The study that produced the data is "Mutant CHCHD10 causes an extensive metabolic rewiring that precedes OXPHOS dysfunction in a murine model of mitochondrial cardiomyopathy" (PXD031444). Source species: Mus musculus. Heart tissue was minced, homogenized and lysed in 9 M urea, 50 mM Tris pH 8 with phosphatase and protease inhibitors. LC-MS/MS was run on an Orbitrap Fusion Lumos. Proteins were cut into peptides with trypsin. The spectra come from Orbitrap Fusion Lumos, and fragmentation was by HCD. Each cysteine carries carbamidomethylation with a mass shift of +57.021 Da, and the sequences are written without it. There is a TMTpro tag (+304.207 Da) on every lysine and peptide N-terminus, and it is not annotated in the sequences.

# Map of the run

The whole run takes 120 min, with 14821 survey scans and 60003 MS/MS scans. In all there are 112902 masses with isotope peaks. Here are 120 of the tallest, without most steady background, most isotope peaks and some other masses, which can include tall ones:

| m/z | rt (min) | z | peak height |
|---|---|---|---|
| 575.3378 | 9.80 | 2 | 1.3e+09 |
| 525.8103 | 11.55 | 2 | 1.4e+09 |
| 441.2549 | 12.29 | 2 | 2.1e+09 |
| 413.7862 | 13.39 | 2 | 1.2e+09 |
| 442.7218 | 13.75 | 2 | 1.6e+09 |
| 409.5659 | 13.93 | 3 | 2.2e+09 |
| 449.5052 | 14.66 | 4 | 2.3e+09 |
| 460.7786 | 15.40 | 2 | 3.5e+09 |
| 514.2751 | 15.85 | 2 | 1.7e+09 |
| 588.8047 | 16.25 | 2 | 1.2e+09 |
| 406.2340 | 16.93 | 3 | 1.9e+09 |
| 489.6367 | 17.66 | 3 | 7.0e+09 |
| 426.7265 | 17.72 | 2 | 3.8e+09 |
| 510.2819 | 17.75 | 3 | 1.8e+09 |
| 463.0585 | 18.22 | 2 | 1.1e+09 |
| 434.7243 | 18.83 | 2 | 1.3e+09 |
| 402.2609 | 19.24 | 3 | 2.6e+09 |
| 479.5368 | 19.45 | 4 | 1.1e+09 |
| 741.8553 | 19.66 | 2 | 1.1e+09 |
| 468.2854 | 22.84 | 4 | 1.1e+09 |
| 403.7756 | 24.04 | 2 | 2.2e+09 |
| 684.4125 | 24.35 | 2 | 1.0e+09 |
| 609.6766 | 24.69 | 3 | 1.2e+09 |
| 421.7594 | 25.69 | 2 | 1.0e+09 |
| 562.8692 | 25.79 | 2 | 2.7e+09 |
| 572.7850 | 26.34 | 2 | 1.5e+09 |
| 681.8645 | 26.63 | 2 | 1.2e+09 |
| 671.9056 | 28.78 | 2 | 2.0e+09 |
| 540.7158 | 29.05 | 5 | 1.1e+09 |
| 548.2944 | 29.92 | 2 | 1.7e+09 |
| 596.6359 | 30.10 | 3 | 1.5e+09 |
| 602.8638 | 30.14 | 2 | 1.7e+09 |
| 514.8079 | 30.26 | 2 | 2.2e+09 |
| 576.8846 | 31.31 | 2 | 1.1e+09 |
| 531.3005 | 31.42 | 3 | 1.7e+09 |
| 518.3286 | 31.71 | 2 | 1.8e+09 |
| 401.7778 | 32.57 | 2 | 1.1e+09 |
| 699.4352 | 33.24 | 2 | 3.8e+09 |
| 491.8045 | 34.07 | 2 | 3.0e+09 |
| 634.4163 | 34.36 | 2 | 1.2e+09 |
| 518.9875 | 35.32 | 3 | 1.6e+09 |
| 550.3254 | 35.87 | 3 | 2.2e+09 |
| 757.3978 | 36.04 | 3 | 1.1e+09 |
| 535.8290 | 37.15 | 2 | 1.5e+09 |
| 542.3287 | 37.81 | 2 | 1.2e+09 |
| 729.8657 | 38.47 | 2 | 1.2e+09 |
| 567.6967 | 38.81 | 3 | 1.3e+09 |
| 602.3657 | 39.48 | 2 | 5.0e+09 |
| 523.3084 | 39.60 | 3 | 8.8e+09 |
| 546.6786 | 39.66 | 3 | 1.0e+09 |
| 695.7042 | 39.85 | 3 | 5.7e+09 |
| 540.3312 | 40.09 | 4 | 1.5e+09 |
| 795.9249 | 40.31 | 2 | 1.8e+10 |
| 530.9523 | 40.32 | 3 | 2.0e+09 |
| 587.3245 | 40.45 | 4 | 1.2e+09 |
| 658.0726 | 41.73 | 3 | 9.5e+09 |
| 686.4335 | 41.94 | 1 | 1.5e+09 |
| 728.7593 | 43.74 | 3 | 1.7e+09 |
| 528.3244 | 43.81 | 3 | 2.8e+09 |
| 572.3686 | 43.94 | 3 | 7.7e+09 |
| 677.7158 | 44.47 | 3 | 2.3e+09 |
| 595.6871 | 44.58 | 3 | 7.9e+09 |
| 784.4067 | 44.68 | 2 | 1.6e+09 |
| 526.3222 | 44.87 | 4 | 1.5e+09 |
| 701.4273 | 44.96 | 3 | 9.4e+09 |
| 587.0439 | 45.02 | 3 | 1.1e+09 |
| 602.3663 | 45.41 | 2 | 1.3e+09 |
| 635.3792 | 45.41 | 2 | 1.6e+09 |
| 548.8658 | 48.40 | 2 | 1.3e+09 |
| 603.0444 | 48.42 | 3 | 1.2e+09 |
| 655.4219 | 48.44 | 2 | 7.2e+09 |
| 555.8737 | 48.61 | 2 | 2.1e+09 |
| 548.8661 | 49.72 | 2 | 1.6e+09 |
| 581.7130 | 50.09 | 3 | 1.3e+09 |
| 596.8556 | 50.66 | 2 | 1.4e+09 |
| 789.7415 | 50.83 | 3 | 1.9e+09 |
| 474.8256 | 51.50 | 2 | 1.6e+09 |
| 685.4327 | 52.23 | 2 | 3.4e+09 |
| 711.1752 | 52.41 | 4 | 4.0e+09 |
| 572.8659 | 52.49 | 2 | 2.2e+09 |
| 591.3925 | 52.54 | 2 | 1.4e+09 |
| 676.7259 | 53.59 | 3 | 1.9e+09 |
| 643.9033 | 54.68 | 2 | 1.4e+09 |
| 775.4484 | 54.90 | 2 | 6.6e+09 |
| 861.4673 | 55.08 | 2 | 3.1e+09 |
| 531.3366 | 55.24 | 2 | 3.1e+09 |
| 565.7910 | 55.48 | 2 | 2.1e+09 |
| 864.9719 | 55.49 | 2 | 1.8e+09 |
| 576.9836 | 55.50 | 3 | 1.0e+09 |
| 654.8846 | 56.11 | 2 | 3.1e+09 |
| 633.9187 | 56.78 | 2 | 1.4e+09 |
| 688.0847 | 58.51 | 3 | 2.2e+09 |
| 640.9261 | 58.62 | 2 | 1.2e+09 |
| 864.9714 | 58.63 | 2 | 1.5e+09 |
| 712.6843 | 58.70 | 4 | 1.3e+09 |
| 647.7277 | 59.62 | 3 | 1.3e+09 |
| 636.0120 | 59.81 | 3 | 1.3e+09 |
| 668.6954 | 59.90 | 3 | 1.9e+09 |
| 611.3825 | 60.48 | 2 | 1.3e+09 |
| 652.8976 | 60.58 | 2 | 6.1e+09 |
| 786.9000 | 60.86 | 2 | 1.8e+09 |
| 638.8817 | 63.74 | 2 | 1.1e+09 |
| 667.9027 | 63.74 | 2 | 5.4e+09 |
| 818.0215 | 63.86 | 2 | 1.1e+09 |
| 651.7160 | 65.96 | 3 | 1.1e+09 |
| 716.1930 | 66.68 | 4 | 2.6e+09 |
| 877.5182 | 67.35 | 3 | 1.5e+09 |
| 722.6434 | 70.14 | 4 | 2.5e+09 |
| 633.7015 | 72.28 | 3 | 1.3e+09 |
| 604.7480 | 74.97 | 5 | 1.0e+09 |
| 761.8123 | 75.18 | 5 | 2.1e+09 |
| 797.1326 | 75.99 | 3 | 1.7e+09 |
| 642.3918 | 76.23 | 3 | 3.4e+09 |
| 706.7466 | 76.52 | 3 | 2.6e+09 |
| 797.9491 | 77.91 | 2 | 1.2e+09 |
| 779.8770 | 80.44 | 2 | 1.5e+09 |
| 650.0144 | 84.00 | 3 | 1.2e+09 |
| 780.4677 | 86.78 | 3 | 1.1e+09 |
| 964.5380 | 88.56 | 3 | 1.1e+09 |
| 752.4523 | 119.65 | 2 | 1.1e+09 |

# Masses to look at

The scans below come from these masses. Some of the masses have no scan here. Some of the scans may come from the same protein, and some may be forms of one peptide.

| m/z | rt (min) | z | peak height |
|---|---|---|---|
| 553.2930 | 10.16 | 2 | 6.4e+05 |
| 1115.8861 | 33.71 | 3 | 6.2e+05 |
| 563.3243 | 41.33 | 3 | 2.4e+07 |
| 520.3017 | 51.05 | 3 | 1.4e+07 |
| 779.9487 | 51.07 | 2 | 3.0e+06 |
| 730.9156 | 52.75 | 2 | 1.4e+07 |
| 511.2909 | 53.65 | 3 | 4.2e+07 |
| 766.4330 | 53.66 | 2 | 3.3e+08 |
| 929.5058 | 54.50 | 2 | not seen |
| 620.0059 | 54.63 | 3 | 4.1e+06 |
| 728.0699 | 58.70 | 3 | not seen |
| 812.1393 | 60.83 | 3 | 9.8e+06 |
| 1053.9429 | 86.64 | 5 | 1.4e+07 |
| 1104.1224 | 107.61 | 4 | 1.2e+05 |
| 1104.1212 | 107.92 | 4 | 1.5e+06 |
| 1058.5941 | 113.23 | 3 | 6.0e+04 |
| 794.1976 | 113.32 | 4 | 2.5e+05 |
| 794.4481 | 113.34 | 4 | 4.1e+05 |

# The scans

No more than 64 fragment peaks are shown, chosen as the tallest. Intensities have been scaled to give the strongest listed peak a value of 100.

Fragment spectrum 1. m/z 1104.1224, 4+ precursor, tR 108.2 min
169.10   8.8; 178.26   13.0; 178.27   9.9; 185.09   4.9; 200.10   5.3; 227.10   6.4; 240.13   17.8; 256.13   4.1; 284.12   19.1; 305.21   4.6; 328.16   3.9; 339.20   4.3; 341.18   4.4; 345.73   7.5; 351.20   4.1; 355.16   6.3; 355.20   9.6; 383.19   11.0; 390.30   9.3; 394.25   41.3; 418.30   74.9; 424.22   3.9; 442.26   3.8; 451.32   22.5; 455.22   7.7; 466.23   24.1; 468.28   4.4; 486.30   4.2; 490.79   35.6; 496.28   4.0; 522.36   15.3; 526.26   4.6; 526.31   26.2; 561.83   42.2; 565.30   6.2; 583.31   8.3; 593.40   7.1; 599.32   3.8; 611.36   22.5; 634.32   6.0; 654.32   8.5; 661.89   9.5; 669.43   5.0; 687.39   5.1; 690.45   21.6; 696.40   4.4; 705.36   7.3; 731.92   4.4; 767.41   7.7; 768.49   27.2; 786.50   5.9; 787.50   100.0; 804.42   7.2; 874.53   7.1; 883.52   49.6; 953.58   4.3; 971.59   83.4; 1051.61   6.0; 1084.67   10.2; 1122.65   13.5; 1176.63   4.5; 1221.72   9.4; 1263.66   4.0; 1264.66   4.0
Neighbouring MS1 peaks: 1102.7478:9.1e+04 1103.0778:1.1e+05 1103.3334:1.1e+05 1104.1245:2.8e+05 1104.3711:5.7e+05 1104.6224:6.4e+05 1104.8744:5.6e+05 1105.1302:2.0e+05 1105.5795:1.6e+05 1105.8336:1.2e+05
Fragment annotation: 451.32 [y1], 522.36 [y2], 593.40 [y3], 690.45 [y4], 345.73 [y4^2], 787.50 [y5], 394.25 [y5^2], 874.53 [y6], 971.59 [y7], 486.30 [y7^2], 1084.67 [y8], 418.30 [b1], 669.43 [b4], 768.49 [b5], 883.52 [b6], 1051.61 [b8], 1122.65 [b9], 1221.72 [b10], 953.58 [y7-H2O], 390.30 [a1], 169.10 [PA internal], 185.09 [SP internal], 200.10 [QA internal], 227.10 [PE internal], 240.13 [PAA internal], 256.13 [PAS internal], 284.12 [DPA internal], 328.16 [QAQ internal], 339.20 [QLP internal], 341.18 [ATPA internal], 351.20 [PPGV internal], 355.16 [DPAA internal], 383.19 [VDPA internal], 442.26 [LSIQ internal], 455.22 [PASAQ internal], 466.23 [PPGVD internal], 496.28 [PEGVL internal], 526.26 [PASAQA internal], 583.31 [PEGVLS internal], 305.21 [tag ion]
Possible peptides:
* LPPGVDPAAVTSALSPEGVLSIQATPASAQAQLPSPPAAK | 0.90

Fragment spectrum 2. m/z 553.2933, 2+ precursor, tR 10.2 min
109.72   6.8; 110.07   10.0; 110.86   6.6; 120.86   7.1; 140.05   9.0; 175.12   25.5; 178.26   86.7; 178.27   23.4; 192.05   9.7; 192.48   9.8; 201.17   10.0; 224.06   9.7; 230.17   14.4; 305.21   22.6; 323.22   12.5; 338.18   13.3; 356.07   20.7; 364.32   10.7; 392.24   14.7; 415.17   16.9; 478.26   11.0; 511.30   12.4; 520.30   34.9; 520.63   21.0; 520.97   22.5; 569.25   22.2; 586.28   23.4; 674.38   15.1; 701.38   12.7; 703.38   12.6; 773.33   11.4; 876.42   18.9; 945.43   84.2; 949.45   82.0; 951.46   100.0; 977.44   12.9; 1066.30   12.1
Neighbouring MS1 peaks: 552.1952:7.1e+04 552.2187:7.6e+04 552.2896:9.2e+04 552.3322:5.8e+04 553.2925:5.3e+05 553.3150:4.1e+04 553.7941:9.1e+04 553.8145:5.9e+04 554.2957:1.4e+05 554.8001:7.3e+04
Fragment annotation: 175.12 [y1], 586.28 [y5], 392.24 [b1], 520.30 [b2], 674.38 [b4], 415.17 [y3-NH3], 569.25 [y5-NH3], 305.21 [tag ion]
Possible peptides:
* SQPGPCR | 0.65

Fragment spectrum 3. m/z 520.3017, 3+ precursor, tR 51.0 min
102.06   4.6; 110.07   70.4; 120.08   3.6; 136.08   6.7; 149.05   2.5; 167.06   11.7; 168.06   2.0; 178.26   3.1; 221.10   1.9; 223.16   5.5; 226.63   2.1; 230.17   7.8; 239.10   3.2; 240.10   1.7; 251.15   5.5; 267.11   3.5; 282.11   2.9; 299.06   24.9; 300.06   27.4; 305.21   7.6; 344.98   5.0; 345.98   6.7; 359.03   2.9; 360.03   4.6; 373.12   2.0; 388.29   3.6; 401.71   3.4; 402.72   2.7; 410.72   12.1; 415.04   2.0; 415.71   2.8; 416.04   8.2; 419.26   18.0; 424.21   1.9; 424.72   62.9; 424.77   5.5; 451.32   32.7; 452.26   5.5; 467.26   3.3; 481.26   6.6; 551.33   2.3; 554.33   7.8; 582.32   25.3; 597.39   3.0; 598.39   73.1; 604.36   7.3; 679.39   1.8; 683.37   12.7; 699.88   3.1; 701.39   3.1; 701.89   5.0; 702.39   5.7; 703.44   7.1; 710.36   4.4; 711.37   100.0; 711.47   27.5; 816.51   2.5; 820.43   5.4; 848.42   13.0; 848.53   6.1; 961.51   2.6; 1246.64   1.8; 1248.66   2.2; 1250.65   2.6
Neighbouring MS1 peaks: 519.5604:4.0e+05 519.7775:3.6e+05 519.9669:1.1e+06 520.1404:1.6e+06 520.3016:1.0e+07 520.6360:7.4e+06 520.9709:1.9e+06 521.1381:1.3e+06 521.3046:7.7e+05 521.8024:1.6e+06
Fragment annotation: 451.32 [y1], 598.39 [y2], 711.47 [y3], 848.53 [y4], 424.77 [y4^2], 419.26 [b1], 582.32 [b2], 711.37 [b3], 848.42 [b4], 424.72 [b4^2], 961.51 [b5], 481.26 [b5^2], 415.71 [b4-H2O^2], 554.33 [a2], 683.37 [a3], 820.43 [a4], 223.16 [HL-CO internal], 251.15 [HL internal], 267.11 [EH internal], 102.06 [imm(E)], 110.07 [imm(H)], 120.08 [imm(F)], 136.08 [imm(Y)], 305.21 [tag ion]
Possible peptides:
* NYEHLFK | 0.99

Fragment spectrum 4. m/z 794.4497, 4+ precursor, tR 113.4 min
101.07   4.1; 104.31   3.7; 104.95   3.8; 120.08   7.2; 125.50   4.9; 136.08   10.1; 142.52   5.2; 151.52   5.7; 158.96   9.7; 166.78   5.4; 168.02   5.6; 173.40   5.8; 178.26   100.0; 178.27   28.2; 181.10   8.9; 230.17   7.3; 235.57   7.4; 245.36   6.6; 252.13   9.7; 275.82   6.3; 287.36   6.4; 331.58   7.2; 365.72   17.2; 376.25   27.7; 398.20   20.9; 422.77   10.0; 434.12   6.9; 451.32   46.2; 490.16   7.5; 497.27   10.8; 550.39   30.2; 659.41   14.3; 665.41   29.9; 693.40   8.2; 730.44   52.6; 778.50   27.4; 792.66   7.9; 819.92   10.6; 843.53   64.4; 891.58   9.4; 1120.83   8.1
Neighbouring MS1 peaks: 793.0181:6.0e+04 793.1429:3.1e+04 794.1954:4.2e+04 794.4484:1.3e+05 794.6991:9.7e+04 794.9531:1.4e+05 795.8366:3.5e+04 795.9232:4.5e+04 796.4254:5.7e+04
Fragment annotation: 451.32 [y1], 550.39 [y2], 665.41 [y3], 778.50 [y4], 891.58 [y5], 376.25 [b1], 659.41 [b4], 730.44 [b5], 843.53 [b6], 398.20 [PTAQ internal], 497.27 [PTAQV internal], 120.08 [imm(F)], 136.08 [imm(Y)]
Possible peptides:
* APSVALPTAQVSTDSGYFSVLLDVK selected as M+1 | 0.90

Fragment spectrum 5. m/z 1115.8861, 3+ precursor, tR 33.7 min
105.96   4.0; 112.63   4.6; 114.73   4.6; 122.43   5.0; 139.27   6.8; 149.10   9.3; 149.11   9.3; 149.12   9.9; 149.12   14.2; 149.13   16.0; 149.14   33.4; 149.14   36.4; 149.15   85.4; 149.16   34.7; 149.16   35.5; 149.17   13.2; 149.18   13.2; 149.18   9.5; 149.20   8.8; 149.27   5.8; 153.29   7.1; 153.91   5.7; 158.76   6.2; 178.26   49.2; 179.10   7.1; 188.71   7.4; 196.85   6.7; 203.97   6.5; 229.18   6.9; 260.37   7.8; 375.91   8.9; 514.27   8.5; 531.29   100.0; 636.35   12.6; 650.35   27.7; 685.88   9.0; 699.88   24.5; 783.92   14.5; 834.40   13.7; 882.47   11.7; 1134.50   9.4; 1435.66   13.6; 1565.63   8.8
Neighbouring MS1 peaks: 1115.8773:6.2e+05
Fragment annotation: 531.29 [y5], 834.40 [y8], 1134.50 [y11], 1435.66 [y14], 650.35 [b6^2], 699.88 [b7^2], 783.92 [b9^2], 514.27 [y5-NH3], 882.47 [b11-H2O^2]
Possible peptides:
* GKEESCVPASQETSLGQDTSDPASTR | 0.90

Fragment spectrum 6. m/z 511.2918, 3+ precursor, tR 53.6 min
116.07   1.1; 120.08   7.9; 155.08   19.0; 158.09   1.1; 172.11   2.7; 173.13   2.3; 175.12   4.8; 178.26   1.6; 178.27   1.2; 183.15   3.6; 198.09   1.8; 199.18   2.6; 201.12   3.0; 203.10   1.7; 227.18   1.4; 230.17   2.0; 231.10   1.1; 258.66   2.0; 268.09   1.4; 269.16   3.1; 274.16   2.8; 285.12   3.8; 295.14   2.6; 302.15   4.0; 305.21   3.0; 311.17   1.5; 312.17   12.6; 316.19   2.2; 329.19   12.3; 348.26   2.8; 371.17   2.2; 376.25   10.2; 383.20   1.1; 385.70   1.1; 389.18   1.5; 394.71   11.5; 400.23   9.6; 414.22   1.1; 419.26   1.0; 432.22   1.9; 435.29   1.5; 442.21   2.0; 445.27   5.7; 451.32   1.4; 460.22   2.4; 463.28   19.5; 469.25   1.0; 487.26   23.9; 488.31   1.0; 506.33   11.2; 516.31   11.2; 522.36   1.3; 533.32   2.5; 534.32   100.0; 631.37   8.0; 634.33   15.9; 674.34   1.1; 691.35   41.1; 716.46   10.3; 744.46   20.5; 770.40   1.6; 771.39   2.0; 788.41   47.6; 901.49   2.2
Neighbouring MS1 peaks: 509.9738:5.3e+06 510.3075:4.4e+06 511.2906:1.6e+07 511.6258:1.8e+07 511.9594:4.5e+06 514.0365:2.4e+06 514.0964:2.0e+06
Fragment annotation: 175.12 [y1], 329.19 [y3], 400.23 [y4], 487.26 [y5], 634.33 [y6], 691.35 [y7], 788.41 [y8], 394.71 [y8^2], 901.49 [y9], 376.25 [b1], 463.28 [b2], 534.32 [b3], 631.37 [b4], 744.46 [b5], 158.09 [y1-NH3], 312.17 [y3-NH3], 383.20 [y4-NH3], 469.25 [y5-H2O], 770.40 [y8-H2O], 771.39 [y8-NH3], 385.70 [y8-H2O^2], 445.27 [b2-H2O], 516.31 [b3-H2O], 348.26 [a1], 435.29 [a2], 506.33 [a3], 716.46 [a5], 155.08 [PG internal], 302.15 [PGF internal], 389.18 [PGFS internal], 460.22 [PGFSA internal], 120.08 [imm(F)], 305.21 [tag ion]
Possible peptides:
* ASAPLPGFSAPGR | 0.99

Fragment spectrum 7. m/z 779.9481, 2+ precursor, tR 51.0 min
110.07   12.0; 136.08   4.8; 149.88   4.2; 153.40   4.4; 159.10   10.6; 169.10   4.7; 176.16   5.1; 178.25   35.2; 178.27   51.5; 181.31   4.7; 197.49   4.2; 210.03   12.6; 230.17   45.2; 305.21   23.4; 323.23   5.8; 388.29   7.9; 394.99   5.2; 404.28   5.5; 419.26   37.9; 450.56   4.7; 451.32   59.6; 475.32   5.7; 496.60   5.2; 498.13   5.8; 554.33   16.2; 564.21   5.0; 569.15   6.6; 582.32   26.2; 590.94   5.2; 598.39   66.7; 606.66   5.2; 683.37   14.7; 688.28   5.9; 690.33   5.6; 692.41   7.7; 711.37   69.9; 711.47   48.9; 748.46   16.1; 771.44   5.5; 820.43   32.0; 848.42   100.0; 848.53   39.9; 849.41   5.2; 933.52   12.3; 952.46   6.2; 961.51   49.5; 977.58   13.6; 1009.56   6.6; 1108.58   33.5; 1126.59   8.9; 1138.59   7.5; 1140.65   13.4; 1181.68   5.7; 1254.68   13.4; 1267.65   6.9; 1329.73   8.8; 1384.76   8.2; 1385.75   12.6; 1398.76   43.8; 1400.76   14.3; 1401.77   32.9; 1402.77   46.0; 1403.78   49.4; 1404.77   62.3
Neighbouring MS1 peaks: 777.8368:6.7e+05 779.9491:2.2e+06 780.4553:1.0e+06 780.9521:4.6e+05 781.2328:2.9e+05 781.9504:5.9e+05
Same neutral mass as scan 3, at another charge and at about the same time. Recurring here: that scan's b2, b3, b4, b5, y1, y2, y3 and y4.
Fragment annotation: 451.32 [y1], 598.39 [y2], 711.47 [y3], 848.53 [y4], 977.58 [y5], 1140.65 [y6], 419.26 [b1], 582.32 [b2], 711.37 [b3], 848.42 [b4], 961.51 [b5], 1108.58 [b6], 554.33 [a2], 683.37 [a3], 820.43 [a4], 933.52 [a5], 771.44 [precursor-NH3^2], 110.07 [imm(H)], 136.08 [imm(Y)], 305.21 [tag ion]
Possible peptides:
* NYEHLFK | 0.99

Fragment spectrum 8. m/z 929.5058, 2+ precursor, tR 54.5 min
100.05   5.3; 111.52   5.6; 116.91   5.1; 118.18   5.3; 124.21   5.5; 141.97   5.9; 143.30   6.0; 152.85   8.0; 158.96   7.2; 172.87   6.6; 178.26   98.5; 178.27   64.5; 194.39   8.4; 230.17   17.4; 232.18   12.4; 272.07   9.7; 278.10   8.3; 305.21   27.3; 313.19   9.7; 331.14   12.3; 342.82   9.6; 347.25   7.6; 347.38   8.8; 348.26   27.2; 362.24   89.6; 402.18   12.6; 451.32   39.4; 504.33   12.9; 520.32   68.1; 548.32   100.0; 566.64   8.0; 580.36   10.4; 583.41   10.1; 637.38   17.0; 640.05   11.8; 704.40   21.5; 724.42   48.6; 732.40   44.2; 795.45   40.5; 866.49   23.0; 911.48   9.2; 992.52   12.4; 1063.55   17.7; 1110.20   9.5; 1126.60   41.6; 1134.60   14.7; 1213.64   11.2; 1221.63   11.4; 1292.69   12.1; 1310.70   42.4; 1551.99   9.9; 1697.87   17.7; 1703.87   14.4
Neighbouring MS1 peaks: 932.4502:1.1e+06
Fragment annotation: 451.32 [y1], 580.36 [y2], 637.38 [y3], 724.42 [y4], 795.45 [y5], 866.49 [y6], 1126.60 [y8], 1213.64 [y9], 1310.70 [y10], 362.24 [b1], 548.32 [b2], 732.40 [b4], 992.52 [b6], 1063.55 [b7], 1134.60 [b8], 1221.63 [b9], 1292.69 [y10-H2O], 520.32 [a2], 704.40 [a4], 305.21 [tag ion]
Possible peptides:
* GWPSPYAASGEK | 0.99

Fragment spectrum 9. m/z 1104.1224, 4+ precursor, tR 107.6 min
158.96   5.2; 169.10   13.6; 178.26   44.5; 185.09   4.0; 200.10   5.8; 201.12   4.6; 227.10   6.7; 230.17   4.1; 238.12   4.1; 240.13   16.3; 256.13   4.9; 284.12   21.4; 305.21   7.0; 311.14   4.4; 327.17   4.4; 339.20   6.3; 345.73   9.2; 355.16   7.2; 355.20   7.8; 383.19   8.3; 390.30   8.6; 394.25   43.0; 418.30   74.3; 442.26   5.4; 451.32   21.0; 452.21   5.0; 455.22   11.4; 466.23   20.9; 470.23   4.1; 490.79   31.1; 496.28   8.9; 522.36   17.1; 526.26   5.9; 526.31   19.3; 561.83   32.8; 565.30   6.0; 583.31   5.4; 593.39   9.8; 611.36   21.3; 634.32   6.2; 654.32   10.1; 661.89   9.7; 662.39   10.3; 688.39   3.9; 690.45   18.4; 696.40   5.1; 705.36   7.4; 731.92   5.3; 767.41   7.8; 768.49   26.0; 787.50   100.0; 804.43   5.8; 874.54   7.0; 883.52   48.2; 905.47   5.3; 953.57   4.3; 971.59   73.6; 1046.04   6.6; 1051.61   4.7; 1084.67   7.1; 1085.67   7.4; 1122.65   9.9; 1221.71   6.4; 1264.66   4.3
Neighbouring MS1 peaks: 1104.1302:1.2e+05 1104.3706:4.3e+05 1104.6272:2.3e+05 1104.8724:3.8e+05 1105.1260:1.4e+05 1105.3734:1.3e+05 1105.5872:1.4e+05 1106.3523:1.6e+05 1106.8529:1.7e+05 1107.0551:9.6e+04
Same precursor as scan 1. Recurring here: that scan's y3, y4, y4^2, y5, y5^2, y6, y7 and y8.
Fragment annotation: 451.32 [y1], 522.36 [y2], 593.39 [y3], 690.45 [y4], 345.73 [y4^2], 787.50 [y5], 394.25 [y5^2], 874.54 [y6], 971.59 [y7], 1084.67 [y8], 418.30 [b1], 768.49 [b5], 883.52 [b6], 1051.61 [b8], 1122.65 [b9], 1221.71 [b10], 953.57 [y7-H2O], 390.30 [a1], 169.10 [PA internal], 185.09 [SP internal], 200.10 [QA internal], 201.12 [VT internal], 227.10 [PE internal], 238.12 [PAS-H2O internal], 240.13 [PAA internal], 256.13 [PAS internal], 284.12 [DPA internal], 327.17 [PASA internal], 339.20 [QLP internal], 355.16 [DPAA internal], 383.19 [VDPA internal], 442.26 [LSIQ internal], 455.22 [PASAQ internal], 466.23 [PPGVD internal], 496.28 [PEGVL internal], 526.26 [PASAQA internal], 583.31 [PEGVLS internal], 305.21 [tag ion], 1085.67 [y8 iso1]
Possible peptides:
* LPPGVDPAAVTSALSPEGVLSIQATPASAQAQLPSPPAAK | 0.90

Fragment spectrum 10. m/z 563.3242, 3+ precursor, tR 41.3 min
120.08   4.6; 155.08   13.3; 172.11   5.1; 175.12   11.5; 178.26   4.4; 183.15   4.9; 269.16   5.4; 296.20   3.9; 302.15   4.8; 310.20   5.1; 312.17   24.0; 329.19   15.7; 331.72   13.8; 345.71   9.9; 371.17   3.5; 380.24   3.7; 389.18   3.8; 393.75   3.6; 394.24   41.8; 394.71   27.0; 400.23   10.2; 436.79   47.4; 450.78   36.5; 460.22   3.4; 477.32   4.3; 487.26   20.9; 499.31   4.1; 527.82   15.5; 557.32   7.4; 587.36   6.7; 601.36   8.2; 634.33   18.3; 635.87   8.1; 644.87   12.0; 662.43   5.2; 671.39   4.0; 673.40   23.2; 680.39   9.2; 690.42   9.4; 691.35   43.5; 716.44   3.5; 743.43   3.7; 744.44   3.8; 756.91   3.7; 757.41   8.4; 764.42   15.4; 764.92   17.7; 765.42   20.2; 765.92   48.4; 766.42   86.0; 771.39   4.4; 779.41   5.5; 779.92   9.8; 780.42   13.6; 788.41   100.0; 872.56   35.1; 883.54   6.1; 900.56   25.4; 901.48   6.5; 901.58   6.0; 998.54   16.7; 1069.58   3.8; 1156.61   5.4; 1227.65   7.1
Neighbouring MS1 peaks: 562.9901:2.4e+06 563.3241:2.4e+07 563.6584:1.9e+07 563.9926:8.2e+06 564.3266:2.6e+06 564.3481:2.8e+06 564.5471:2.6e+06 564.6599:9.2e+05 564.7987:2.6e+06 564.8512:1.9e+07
Relative to scan 6, this peptide measures about 156.10 Da heavier. The peaks in common include that scan's y1, y3, y4, y5, y6, y7, y8 and y8^2. Shifted by that mass: scan 6's b3 to 690.42 (b4 here), b5 to 900.56 (b6 here).
Fragment annotation: 175.12 [y1], 329.19 [y3], 400.23 [y4], 487.26 [y5], 634.33 [y6], 691.35 [y7], 788.41 [y8], 394.71 [y8^2], 998.54 [y10], 1069.58 [y11], 1156.61 [y12], 1227.65 [y13], 310.20 [b3^2], 690.42 [b4], 345.71 [b4^2], 394.24 [b5^2], 900.56 [b6], 450.78 [b6^2], 499.31 [b7^2], 527.82 [b8^2], 601.36 [b9^2], 644.87 [b10^2], 680.39 [b11^2], 312.17 [y3-NH3], 673.40 [b4-NH3], 883.54 [b6-NH3], 635.87 [b10-H2O^2], 671.39 [b11-H2O^2], 662.43 [a4], 872.56 [a6], 557.32 [precursor-H2O^3], 155.08 [PG internal], 302.15 [PGF internal], 389.18 [PGFS internal], 460.22 [PGFSA internal], 120.08 [imm(F)]
Possible peptides:
* RASAPLPGFSAPGR | 0.99

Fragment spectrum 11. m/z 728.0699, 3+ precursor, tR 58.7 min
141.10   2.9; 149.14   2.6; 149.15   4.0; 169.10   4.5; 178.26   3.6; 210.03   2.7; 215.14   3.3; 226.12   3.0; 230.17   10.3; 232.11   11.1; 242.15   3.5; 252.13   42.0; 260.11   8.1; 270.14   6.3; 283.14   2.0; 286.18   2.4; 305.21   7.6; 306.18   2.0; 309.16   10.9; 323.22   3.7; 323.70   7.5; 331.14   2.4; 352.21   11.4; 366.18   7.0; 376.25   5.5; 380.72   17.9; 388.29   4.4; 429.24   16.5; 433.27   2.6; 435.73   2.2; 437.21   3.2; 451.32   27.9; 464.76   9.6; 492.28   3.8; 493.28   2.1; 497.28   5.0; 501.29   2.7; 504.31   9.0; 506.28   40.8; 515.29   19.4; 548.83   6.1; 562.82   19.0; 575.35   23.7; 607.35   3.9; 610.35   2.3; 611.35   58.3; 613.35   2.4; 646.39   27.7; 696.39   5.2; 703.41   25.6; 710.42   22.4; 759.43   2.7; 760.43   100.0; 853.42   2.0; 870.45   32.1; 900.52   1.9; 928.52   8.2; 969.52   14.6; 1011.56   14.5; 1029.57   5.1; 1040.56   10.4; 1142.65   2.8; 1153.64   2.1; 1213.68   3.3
Fragment annotation: 451.32 [y1], 611.35 [y2], 306.18 [y2^2], 710.42 [y3], 870.45 [y4], 435.73 [y4^2], 969.52 [y5], 1040.56 [y6], 1153.64 [y7], 376.25 [b1], 433.27 [b2], 504.31 [b3], 575.35 [b4], 646.39 [b5], 703.41 [b6], 760.43 [b7], 928.52 [b9], 1029.57 [b10], 1142.65 [b11], 1213.68 [b12], 853.42 [y4-NH3], 1011.56 [b10-H2O], 900.52 [a9], 141.10 [PA-CO internal], 169.10 [PA internal], 215.14 [TL internal], 226.12 [GPA internal], 232.11 [VC-CO internal], 252.13 [PAT-H2O internal], 260.11 [VC internal], 270.14 [PAT internal], 283.14 [AGGP internal], 286.18 [ATL internal], 331.14 [AVC internal], 305.21 [tag ion]
Possible peptides:
* AGAAAGGPATLAVCVCK | 0.99

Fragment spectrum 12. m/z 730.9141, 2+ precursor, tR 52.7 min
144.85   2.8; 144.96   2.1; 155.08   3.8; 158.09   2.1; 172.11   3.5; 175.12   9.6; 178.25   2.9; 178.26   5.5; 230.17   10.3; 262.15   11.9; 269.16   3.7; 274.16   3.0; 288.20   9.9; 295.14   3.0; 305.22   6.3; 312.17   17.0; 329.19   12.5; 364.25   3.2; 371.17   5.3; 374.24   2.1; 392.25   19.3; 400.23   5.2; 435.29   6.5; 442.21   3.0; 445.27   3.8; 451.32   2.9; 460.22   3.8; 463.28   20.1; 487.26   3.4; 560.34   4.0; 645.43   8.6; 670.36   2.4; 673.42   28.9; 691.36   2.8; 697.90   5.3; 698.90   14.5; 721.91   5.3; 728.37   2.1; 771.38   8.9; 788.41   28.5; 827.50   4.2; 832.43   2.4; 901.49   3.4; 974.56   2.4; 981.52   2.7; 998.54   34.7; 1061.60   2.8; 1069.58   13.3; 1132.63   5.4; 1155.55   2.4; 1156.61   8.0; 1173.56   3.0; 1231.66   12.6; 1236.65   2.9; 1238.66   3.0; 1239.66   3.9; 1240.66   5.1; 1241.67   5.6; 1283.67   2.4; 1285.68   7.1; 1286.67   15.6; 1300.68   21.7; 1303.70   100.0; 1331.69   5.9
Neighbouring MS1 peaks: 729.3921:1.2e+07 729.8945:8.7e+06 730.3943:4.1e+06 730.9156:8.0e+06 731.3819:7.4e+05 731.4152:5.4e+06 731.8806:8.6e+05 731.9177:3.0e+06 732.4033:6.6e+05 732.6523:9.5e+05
Relative to scan 6, the neutral mass is about 71.04 Da lighter. The peaks in common include scan 6's y1, y3, y4, y5, y7, y8 and y9. Moved by the same mass: scan 6's b2 to 392.25 (b1 here), b3 to 463.28 (b2 here), b4 to 560.34 (b3 here), b5 to 673.42 (b4 here).
Fragment annotation: 175.12 [y1], 329.19 [y3], 400.23 [y4], 487.26 [y5], 691.36 [y7], 788.41 [y8], 901.49 [y9], 998.54 [y10], 1069.58 [y11], 392.25 [b1], 463.28 [b2], 560.34 [b3], 673.42 [b4], 827.50 [b6], 974.56 [b7], 1061.60 [b8], 1132.63 [b9], 158.09 [y1-NH3], 312.17 [y3-NH3], 771.38 [y8-NH3], 981.52 [y10-NH3], 445.27 [b2-H2O], 364.25 [a1], 435.29 [a2], 645.43 [a4], 721.91 [precursor-H2O^2], 155.08 [PG internal], 460.22 [PGFSA internal], 305.22 [tag ion]
Possible peptides:
* SAPLPGFSAPGR | 0.99

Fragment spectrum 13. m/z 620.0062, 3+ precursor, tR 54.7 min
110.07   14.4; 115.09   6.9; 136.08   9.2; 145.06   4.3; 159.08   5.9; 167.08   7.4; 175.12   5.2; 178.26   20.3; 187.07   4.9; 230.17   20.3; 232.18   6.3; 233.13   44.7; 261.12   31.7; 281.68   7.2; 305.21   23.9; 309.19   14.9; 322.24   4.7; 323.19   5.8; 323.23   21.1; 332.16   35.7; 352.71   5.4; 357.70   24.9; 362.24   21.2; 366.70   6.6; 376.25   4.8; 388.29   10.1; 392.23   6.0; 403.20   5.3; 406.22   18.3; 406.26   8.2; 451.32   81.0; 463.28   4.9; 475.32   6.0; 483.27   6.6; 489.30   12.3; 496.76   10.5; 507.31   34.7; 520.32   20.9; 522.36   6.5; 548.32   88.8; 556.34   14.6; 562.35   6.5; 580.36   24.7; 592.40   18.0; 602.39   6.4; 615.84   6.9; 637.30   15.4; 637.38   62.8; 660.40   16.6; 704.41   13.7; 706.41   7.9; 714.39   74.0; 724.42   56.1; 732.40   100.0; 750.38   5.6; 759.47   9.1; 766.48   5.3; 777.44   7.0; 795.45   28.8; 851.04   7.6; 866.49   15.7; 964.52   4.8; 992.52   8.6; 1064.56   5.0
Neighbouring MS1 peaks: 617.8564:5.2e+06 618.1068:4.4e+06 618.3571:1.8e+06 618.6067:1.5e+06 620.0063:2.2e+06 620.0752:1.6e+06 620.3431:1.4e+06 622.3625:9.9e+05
Same neutral mass as scan 8, at another charge and at about the same time. Shared peaks include that scan's b4, b6, y1, y2, y3, y4, y5 and y6.
Fragment annotation: 451.32 [y1], 580.36 [y2], 637.38 [y3], 724.42 [y4], 795.45 [y5], 866.49 [y6], 362.24 [b1], 548.32 [b2], 732.40 [b4], 992.52 [b6], 562.35 [y2-H2O], 281.68 [y2-H2O^2], 706.41 [y4-H2O], 777.44 [y5-H2O], 714.39 [b4-H2O], 520.32 [a2], 704.41 [a4], 964.52 [a6], 145.06 [SG internal], 159.08 [AS internal], 187.07 [GE internal], 233.13 [PY-CO internal], 261.12 [PY internal], 332.16 [PYA internal], 403.20 [PYAA internal], 136.08 [imm(Y)], 305.21 [tag ion]
Possible peptides:
* GWPSPYAASGEK | 0.99

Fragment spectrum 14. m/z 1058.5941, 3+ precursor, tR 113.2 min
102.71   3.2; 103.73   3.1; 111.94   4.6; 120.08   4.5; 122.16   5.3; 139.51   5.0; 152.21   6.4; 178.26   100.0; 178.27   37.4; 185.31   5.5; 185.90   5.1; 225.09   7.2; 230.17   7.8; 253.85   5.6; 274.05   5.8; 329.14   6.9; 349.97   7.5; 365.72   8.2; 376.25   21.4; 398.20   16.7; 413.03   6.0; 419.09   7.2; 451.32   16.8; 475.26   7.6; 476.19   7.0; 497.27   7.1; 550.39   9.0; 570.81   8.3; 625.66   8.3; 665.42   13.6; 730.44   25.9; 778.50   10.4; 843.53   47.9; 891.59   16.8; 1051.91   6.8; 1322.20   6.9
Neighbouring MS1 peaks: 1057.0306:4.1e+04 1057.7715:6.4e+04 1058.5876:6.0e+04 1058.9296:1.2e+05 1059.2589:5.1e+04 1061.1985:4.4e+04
Fragment annotation: 451.32 [y1], 550.39 [y2], 665.42 [y3], 778.50 [y4], 891.59 [y5], 376.25 [b1], 730.44 [b5], 843.53 [b6], 398.20 [PTAQ internal], 497.27 [PTAQV internal], 120.08 [imm(F)]
Possible peptides:
* APSVALPTAQVSTDSGYFSVLLDVK | 0.90

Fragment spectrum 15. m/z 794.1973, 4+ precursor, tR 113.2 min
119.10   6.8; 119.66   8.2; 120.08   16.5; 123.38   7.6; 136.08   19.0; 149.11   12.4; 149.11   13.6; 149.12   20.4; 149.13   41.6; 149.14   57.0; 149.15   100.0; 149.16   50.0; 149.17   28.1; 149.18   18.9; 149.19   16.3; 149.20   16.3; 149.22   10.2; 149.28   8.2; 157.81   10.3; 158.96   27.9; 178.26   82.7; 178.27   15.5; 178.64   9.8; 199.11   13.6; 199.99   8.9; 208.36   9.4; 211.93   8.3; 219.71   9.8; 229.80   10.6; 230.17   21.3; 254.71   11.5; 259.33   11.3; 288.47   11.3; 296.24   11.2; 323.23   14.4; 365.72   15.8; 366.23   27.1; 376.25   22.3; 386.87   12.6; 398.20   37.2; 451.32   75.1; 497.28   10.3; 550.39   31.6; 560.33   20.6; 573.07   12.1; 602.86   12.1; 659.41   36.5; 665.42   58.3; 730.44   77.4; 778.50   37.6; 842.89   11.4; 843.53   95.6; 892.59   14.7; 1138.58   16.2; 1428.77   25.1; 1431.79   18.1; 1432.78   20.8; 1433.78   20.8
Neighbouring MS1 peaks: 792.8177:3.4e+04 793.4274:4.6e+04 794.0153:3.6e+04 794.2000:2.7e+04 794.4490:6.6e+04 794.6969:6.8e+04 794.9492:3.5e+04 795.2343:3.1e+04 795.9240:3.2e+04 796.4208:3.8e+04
The same neutral mass as scan 14, at another charge and at about the same time. Shared peaks include that scan's b1, b5, b6, y1, y2, y3 and y4.
Fragment annotation: 451.32 [y1], 550.39 [y2], 665.42 [y3], 778.50 [y4], 376.25 [b1], 560.33 [b3], 659.41 [b4], 730.44 [b5], 843.53 [b6], 398.20 [PTAQ internal], 497.28 [PTAQV internal], 120.08 [imm(F)], 136.08 [imm(Y)]
Possible peptides:
* APSVALPTAQVSTDSGYFSVLLDVK | 0.90

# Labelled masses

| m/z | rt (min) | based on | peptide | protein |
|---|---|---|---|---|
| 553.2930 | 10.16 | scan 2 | SQPGPCR (uncertain) | Akap1, if the peptide is right |
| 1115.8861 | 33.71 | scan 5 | GKEESCVPASQETSLGQDTSDPASTR | Akap1 |
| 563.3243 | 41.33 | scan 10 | RASAPLPGFSAPGR | Hspb6 |
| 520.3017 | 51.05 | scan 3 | NYEHLFK | Pam16 |
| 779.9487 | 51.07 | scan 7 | NYEHLFK | Pam16 |
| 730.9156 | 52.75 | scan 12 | SAPLPGFSAPGR | Hspb6 |
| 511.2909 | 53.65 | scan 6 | ASAPLPGFSAPGR | Hspb6 |
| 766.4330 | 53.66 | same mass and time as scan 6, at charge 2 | ASAPLPGFSAPGR | Hspb6 |
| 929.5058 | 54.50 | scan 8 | GWPSPYAASGEK | Akap1 |
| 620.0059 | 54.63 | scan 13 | GWPSPYAASGEK | Akap1 |
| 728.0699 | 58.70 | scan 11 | AGAAAGGPATLAVCVCK | Igfbp7 |
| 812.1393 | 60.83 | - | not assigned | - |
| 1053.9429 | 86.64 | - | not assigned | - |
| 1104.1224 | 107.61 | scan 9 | LPPGVDPAAVTSALSPEGVLSIQATPASAQAQLPSPPAAK | Hspb6 |
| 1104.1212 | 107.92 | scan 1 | LPPGVDPAAVTSALSPEGVLSIQATPASAQAQLPSPPAAK | Hspb6 |
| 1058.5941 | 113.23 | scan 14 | APSVALPTAQVSTDSGYFSVLLDVK | Hspb6 |
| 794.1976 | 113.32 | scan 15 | APSVALPTAQVSTDSGYFSVLLDVK | Hspb6 |
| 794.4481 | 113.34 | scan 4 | APSVALPTAQVSTDSGYFSVLLDVK selected as M+1 | Hspb6 |

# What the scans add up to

- Scans 1, 4, 6, 9, 10, 12, 14 and 15: 5 peptides of Heat shock protein beta-6 (Hspb6, Q5EBG6). These scans cover residues 14-27, 57-81 and 123-162 of its 162 residues.
- Scans 5, 8 and 13: 2 peptides of A-kinase anchor protein 1, mitochondrial (Akap1, O08715). These scans cover residues 173-184 and 347-372 of its 857 residues. Scan 2 may belong here too.